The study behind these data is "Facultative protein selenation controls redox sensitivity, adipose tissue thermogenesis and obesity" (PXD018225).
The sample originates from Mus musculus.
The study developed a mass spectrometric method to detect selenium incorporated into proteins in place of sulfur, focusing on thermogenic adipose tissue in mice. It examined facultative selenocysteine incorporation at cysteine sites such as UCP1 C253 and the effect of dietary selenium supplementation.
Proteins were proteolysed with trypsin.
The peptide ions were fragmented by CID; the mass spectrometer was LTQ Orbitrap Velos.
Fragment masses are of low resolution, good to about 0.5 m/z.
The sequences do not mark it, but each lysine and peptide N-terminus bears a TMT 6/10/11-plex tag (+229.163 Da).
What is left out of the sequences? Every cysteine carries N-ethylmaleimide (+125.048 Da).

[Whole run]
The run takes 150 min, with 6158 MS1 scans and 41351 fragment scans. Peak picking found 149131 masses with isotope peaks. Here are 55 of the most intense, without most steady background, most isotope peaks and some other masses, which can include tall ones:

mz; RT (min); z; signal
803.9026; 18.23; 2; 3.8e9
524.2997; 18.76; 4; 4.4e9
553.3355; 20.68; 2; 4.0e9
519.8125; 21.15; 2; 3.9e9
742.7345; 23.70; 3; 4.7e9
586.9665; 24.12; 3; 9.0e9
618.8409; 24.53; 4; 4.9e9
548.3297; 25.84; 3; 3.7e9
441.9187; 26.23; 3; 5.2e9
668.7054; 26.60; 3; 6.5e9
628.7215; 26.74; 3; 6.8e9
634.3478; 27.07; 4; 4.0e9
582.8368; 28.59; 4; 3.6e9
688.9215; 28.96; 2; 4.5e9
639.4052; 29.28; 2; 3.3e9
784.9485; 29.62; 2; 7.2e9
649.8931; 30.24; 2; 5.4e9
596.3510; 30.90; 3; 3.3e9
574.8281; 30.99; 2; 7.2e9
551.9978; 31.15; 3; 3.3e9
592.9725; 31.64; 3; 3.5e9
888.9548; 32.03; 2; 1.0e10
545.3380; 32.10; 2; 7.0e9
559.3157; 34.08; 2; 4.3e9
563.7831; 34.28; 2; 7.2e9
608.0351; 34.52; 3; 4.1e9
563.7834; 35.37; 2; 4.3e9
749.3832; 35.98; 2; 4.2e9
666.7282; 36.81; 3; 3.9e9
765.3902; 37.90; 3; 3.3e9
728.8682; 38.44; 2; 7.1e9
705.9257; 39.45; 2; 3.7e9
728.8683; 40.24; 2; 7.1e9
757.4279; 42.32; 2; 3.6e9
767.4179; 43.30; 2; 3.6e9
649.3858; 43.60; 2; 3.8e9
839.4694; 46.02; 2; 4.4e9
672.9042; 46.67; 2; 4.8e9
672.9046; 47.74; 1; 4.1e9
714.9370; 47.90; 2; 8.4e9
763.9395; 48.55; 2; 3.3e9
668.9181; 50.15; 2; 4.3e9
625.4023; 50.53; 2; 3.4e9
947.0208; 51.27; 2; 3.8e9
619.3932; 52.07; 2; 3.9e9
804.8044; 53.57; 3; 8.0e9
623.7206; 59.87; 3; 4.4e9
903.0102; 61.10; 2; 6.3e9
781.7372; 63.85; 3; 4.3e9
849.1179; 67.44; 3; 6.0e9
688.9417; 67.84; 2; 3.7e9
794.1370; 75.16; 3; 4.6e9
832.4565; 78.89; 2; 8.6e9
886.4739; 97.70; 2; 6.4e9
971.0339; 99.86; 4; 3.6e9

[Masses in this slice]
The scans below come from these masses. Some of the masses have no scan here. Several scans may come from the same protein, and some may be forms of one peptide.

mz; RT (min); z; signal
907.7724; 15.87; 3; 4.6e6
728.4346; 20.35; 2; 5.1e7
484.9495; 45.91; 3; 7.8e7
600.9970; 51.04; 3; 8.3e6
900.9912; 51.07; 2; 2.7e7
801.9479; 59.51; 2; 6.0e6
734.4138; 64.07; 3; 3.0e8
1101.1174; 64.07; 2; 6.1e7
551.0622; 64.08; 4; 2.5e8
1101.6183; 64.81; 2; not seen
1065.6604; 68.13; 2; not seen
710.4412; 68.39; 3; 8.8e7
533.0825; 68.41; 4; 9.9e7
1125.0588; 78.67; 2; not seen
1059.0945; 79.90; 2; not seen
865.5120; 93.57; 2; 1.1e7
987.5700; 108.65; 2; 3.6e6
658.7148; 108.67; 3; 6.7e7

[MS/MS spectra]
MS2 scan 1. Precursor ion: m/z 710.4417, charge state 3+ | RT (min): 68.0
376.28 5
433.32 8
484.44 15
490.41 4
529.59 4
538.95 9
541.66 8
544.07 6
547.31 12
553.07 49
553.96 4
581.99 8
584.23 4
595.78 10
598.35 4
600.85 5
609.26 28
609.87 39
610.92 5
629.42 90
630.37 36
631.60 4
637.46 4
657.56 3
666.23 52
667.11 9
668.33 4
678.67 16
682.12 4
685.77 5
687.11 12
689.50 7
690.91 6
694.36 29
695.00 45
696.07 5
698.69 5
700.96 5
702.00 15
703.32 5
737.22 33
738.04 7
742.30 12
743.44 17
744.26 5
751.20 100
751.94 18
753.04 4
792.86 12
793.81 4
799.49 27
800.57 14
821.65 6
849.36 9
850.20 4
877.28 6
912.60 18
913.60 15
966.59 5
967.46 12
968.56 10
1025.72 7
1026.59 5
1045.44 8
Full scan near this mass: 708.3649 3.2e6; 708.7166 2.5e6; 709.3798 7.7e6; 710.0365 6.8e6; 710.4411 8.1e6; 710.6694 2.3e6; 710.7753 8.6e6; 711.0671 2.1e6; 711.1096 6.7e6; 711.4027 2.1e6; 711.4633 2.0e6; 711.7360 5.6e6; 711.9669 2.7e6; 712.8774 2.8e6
Annotated peaks: 751.20 b12^2 | 629.42 y4 | 666.23 b10^2 | 553.07 b8^2 | 630.37 y4 13C | 694.36 b11^2 | 609.26 b9^2 | 799.49 y6 | 912.60 y7 | 484.44 b7^2 | 800.57 y6 13C | 967.46 b7 | 849.36 b14^2 | 581.99 y9^2 | 433.32 y2 | 1025.72 y8 | 1026.59 y8 13C | 376.28 y1
Best hit: FALPTAHHILGLPVGK [0.99]
Source protein: NADH-cytochrome b5 reductase 1 (Cyb5r1, Q9DB73)

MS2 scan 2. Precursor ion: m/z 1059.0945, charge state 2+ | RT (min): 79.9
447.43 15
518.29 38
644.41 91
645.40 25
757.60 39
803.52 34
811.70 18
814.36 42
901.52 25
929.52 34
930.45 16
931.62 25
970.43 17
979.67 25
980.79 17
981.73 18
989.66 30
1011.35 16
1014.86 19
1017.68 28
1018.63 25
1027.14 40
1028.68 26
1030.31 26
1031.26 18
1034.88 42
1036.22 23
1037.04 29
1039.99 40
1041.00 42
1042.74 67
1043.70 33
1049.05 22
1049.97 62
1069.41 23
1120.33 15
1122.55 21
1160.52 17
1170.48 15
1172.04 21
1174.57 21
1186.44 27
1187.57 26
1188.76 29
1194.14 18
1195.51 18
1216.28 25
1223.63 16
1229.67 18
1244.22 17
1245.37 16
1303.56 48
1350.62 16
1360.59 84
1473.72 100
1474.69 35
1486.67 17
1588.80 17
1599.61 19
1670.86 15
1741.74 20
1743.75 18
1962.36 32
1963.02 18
Annotated peaks: 1473.72 y13 | 644.41 b4 | 1360.59 y12 | 1049.97 parent-18^2 | 1303.56 y11 | 814.36 b6 | 757.60 b5 | 518.29 y3 | 1474.69 y13 13C | 803.52 y6 | 1186.44 b9 | 645.40 b4 13C | 901.52 b7 | 931.62 y8 | 1741.74 b16 | 1599.61 b14 | 1486.67 b13 | 1588.80 y14 | 1670.86 b15 | 447.43 y2
Best hit: SVLDLGSGCGATAIAAK [0.99]
Source protein: Electron transfer flavoprotein beta subunit lysine methyltransferase (Etfbkmt, Q80ZM3)

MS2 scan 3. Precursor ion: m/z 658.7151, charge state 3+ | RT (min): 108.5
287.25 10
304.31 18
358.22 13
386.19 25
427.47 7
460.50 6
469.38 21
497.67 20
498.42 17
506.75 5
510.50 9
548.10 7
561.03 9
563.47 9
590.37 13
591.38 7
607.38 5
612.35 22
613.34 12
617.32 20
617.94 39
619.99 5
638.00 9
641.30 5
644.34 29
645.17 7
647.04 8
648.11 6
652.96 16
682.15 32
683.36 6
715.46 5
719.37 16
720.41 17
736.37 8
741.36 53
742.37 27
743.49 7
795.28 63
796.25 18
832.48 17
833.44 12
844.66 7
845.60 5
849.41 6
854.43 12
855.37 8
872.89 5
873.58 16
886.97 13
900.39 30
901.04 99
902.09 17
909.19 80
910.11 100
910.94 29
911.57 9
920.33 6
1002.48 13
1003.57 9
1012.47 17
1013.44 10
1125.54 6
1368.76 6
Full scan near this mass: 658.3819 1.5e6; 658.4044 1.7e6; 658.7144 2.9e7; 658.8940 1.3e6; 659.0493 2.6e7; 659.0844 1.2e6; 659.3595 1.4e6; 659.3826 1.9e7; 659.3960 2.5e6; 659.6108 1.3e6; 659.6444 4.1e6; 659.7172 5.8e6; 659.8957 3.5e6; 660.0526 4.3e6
Annotated peaks: 795.28 y13^2 | 741.36 b5 | 682.15 y11^2 | 900.39 b14^2 | 742.37 b5 13C | 386.19 b2 | 612.35 b4 | 469.38 b7-18^2 | 617.32 y10^2 | 304.31 y4^2 | 832.48 y6-17 | 1012.47 b8 | 652.96 parent-18^3 | 719.37 y5-17 | 1002.48 y8-17 | 590.37 y4-17 | 358.22 a2 | 833.44 y6-17 13C | 854.43 b6 | 1013.44 b8 13C | 287.25 b1 | 510.50 y8^2 | 563.47 b9^2 or y14^3 | 1003.57 y8-17 13C | 561.03 y9^2 | 855.37 b6 13C | 736.37 y5 | 844.66 y14^2 | 849.41 y6 | 1125.54 b9 | 607.38 y4 | 619.99 b10^2 | 506.75 b8^2
Best hit: GVPEELTGLLEYLRR [0.99]
Source protein: Transient receptor potential cation channel subfamily V member 2 (Trpv2, Q9WTR1)

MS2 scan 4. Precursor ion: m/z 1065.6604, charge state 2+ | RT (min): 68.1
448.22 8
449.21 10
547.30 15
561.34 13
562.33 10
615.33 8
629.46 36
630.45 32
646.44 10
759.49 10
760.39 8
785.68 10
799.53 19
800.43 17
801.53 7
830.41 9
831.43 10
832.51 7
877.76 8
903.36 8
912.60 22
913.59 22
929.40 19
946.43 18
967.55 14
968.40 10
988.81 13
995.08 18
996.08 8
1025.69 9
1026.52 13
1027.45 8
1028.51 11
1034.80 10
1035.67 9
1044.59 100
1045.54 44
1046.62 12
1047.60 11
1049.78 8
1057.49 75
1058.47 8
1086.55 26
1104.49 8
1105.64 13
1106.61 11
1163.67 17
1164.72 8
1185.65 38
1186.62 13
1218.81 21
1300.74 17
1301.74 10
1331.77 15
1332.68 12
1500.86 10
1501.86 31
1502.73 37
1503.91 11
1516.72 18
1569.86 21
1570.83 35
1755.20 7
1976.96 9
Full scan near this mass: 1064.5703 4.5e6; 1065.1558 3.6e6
Annotated peaks: 629.46 y4 | 1086.55 b8-18 | 912.60 y7 | 799.53 y6 | 967.55 b7 | 561.34 b3 | 1500.86 b12 | 759.49 b5 | 968.40 b7 13C | 1025.69 y8 | 830.41 b6 | 448.22 b2 | 1104.49 b8
Best hit: FALPTAHHILGLPVGK selected as M+1 [0.90]
Source protein: NADH-cytochrome b5 reductase 1 (Cyb5r1, Q9DB73)

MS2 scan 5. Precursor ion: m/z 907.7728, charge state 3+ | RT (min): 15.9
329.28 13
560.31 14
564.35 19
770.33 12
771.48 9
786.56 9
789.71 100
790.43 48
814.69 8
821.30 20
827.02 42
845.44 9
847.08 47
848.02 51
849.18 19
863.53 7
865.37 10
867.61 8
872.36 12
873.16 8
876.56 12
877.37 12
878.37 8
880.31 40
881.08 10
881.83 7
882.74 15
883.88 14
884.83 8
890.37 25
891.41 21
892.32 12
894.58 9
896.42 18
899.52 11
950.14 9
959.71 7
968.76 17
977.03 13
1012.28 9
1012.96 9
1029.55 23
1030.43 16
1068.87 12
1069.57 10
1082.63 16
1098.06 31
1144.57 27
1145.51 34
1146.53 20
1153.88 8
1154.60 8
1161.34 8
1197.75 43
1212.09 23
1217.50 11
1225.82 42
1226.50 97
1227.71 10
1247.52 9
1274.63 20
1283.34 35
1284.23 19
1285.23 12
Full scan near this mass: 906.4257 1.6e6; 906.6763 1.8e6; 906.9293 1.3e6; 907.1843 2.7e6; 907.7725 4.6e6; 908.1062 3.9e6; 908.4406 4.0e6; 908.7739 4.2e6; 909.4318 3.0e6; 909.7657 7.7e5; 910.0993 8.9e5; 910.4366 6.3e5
Annotated peaks: 789.71 y14^2 | 848.02 b14^2 | 847.08 y15^2 | 1225.82 b21^2 | 1144.57 b9 | 1029.55 b8 | 896.42 b7-18 | 968.76 y17^2 | 1030.43 b8 13C | 560.31 b4 | 329.28 b1 | 770.33 y7 | 1068.87 b18^2 | 899.52 y8 | 1012.28 b17^2 | 786.56 b6 | 1161.34 b20^2 | 1153.88 y21^2 | 959.71 y17-18^2
Best hit: VSGSPEQDDYSSGRQEALGQEPR [0.99]
Source protein: RNA-binding protein 45 (Rbm45, Q8BHN5)

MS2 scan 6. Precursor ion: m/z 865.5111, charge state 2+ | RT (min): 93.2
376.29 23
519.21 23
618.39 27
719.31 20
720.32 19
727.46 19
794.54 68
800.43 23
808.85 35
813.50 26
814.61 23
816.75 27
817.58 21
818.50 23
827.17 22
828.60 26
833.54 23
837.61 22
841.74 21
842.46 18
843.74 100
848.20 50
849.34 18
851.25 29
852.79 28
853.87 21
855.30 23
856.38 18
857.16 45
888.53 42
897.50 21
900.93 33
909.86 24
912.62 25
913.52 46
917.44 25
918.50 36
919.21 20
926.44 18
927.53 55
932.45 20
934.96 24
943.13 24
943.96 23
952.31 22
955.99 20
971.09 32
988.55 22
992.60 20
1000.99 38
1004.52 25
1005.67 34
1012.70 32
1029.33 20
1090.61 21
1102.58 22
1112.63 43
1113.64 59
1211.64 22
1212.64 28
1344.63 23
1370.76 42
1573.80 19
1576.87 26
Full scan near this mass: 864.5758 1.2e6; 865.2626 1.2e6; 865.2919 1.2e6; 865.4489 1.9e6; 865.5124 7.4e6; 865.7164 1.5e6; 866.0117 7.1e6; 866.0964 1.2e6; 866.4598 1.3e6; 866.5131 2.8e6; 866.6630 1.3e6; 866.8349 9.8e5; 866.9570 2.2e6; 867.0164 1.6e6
Annotated peaks: 1112.63 y10 | 618.39 b4 | 813.50 y7 | 1004.52 b8 | 912.62 y8 | 917.44 b7 | 818.50 b6 | 800.43 b6-18 | 519.21 b3 | 1211.64 y11 | 719.31 b5
Best hit: MGTVTVVSPLELVR [0.90]
Source protein: Mitochondrial glutathione transporter SLC25A39 (Slc25a39, Q9D8K8)

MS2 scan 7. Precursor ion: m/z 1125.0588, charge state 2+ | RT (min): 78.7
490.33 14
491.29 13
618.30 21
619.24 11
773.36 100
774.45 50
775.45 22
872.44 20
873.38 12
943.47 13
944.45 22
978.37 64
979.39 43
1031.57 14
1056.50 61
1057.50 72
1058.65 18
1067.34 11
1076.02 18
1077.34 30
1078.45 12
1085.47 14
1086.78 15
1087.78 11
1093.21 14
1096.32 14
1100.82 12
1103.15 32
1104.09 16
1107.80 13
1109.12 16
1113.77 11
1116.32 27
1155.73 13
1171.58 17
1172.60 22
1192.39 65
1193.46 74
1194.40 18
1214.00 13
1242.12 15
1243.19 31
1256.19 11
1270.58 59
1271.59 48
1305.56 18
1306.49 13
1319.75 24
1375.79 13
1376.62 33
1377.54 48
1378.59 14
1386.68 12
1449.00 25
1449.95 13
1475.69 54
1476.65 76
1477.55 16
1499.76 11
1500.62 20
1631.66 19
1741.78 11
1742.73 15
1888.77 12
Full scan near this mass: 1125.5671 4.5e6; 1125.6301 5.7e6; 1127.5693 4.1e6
Annotated peaks: 773.36 y7 | 1192.39 b8 | 978.37 b6 | 1056.50 y10 | 1270.58 y12 | 1475.69 b11 | 774.45 y7 13C | 1271.59 y12 13C | 979.39 b6 13C | 1376.62 b10 | 1077.34 b7 | 944.45 y17^2 | 618.30 b3 | 872.44 y8 | 1305.56 b9 | 1171.58 y11 | 490.33 b2 | 943.47 y9 | 1306.49 b9 13C | 873.38 y8 13C | 1078.45 b7 13C | 619.24 b3 13C | 1741.78 y16-17 | 1499.76 y14
Best hit: MEQMNDVDLAVPVMSPSR selected as M+1 [0.95]
Source protein: Mitochondrial mRNA pseudouridine synthase Rpusd3 (Rpusd3, Q14AI6)

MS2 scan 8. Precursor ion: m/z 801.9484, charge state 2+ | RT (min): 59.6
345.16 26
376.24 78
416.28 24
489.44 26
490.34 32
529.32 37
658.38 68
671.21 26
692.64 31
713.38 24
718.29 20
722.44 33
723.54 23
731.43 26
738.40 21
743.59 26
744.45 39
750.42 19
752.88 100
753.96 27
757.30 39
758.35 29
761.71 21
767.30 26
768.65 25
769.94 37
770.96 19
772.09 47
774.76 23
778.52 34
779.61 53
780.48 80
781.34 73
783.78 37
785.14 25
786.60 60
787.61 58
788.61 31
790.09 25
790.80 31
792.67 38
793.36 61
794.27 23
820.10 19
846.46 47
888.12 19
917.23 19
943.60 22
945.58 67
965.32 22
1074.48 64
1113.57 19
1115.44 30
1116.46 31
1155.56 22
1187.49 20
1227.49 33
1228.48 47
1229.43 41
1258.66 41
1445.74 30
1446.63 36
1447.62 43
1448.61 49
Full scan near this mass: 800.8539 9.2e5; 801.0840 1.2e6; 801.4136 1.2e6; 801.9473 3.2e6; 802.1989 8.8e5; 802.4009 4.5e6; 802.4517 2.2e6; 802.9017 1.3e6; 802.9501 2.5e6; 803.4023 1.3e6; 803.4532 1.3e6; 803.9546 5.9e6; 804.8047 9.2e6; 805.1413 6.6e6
Annotated peaks: 376.24 y1 | 658.38 b4 | 945.58 y5 | 1074.48 y6 | 846.46 y4 | 1258.66 y8 | 757.30 b5 | 792.67 parent-18^2 | 529.32 b3 | 1227.49 b8 | 345.16 b1 | 416.28 b2
Best hit: DAIEVCLEK [0.99]
Source protein: DmX-like protein 1 (Dmxl1, Q6PNC0) (or a close relative)

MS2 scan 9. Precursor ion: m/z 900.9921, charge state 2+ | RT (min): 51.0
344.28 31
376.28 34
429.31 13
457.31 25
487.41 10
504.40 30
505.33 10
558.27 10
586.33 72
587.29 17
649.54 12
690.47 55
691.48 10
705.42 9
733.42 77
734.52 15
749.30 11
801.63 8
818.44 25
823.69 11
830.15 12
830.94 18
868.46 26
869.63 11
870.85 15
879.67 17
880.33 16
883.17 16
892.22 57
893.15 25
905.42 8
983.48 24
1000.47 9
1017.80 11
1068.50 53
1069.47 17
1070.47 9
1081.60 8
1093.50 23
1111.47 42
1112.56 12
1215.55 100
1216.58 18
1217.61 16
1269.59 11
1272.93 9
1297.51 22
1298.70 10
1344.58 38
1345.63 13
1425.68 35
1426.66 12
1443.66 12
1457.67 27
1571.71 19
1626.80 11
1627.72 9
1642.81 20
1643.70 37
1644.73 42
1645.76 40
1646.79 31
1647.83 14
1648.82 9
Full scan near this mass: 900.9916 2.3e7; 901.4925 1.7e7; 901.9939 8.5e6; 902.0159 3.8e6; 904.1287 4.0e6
Annotated peaks: 1215.55 y7 | 733.42 b4 | 586.33 b3 | 892.22 parent-18^2 | 690.47 y3 | 1068.50 y6 | 1111.47 b7 | 1344.58 y8 | 1425.68 b9 | 376.28 y1 | 344.28 b1 | 504.40 y2 | 1457.67 y9 | 868.46 a5 | 457.31 b2 | 818.44 y4 | 983.48 b6 | 1093.50 b7-18 | 1297.51 b8 | 1216.58 y7 13C | 587.29 b3 13C | 1069.47 y6 13C | 734.52 b4 13C | 1345.63 y8 13C | 429.31 a2 | 1112.56 b7 13C | 1426.66 b9 13C | 691.48 y3 13C | 1298.70 b8 13C | 505.33 y2 13C | 558.27 a3 | 705.42 a4 | 905.42 y5
Best hit: NLEFYSQWQK [0.99]
Source protein: DmX-like protein 1 (Dmxl1, Q6PNC0)

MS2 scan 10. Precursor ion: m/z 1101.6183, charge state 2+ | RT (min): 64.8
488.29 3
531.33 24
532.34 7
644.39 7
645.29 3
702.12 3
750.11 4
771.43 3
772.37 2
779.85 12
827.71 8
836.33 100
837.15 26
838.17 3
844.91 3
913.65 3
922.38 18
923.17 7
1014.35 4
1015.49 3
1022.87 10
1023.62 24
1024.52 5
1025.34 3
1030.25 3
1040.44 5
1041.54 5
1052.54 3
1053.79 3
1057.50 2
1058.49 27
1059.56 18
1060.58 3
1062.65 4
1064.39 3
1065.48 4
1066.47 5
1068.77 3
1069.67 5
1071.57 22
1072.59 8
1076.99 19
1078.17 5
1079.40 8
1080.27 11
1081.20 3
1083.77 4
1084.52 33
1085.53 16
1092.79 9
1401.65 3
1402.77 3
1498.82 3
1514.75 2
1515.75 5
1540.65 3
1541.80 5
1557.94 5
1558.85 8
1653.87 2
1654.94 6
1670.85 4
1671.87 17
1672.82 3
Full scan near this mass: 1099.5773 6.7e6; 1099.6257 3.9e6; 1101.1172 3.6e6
Annotated peaks: 836.33 y13^2 | 531.33 b3 | 922.38 y15^2 | 779.85 y12^2 | 532.34 b3 13C | 644.39 b4 | 1654.94 b12-18 | 1557.94 y12 | 1670.85 y13 | 645.29 b4 13C | 1653.87 y13-17
Best hit: EGDLPPLWWHIVTRPR selected as M+1 [0.60] / other [0.40]
Source protein: NADH dehydrogenase [ubiquinone] 1 beta subcomplex subunit 9 (Ndufb9, Q9CQJ8), if the peptide is right

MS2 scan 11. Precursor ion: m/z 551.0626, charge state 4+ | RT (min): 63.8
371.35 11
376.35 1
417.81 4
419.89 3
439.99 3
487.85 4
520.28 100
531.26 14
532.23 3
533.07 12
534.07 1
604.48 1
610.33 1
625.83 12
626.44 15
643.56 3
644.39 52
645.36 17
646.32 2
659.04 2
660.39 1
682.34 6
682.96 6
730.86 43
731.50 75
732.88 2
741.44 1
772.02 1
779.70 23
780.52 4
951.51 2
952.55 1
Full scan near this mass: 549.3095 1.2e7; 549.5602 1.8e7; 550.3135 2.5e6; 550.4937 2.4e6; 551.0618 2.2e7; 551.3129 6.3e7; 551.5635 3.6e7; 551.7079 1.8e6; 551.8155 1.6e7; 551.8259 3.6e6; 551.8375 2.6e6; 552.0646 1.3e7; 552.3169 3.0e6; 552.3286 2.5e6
Annotated peaks: 520.28 y12^3 | 644.39 b4 | 730.86 b10^2 or y11^2 | 779.70 y12^2 | 645.36 b4 13C | 531.26 b3 | 625.83 y9^2 | 533.07 y8^2 | 371.35 y6^2 or b5^2 | 682.34 y10^2 | 487.85 y11^3 | 417.81 y9^3 | 439.99 y7^2 | 419.89 b6^2 | 532.23 b3 13C | 951.51 b7 | 952.55 b7 13C
Best hit: EGDLPPLWWHIVTRPR [0.99]
Source protein: NADH dehydrogenase [ubiquinone] 1 beta subcomplex subunit 9 (Ndufb9, Q9CQJ8)

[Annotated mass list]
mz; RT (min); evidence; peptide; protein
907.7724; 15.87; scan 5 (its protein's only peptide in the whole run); VSGSPEQDDYSSGRQEALGQEPR; Rbm45 (rests on one peptide)
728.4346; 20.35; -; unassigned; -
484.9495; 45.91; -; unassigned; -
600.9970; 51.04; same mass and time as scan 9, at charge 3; NLEFYSQWQK; Dmxl1
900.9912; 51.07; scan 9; NLEFYSQWQK; Dmxl1
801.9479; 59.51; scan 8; DAIEVCLEK; Dmxl1 (or a close relative)
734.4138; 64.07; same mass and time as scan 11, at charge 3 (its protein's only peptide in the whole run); EGDLPPLWWHIVTRPR; Ndufb9 (rests on one peptide)
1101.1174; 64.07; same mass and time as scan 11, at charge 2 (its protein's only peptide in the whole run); EGDLPPLWWHIVTRPR; Ndufb9 (rests on one peptide)
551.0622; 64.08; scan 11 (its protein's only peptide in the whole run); EGDLPPLWWHIVTRPR; Ndufb9 (rests on one peptide)
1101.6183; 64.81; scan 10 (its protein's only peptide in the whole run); EGDLPPLWWHIVTRPR selected as M+1 (uncertain); Ndufb9, if the peptide is right (rests on one peptide)
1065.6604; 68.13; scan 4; FALPTAHHILGLPVGK selected as M+1; Cyb5r1
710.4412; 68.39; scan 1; FALPTAHHILGLPVGK; Cyb5r1
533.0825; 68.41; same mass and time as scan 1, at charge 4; FALPTAHHILGLPVGK; Cyb5r1
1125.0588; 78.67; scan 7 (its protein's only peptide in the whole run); MEQMNDVDLAVPVMSPSR selected as M+1; Rpusd3 (rests on one peptide)
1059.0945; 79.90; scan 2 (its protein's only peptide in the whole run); SVLDLGSGCGATAIAAK; Etfbkmt (rests on one peptide)
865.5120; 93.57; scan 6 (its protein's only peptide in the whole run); MGTVTVVSPLELVR; Slc25a39 (rests on one peptide)
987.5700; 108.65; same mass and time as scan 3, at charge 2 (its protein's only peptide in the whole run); GVPEELTGLLEYLRR; Trpv2 (rests on one peptide)
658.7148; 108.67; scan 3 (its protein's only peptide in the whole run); GVPEELTGLLEYLRR; Trpv2 (rests on one peptide)

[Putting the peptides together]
- Scans 8 and 9: 2 peptides of DmX-like protein 1 (Dmxl1, Q6PNC0). These scans cover residues 94-103 and 1707-1715 of its 3013 residues. 1 of the peptides could also come from a close relative.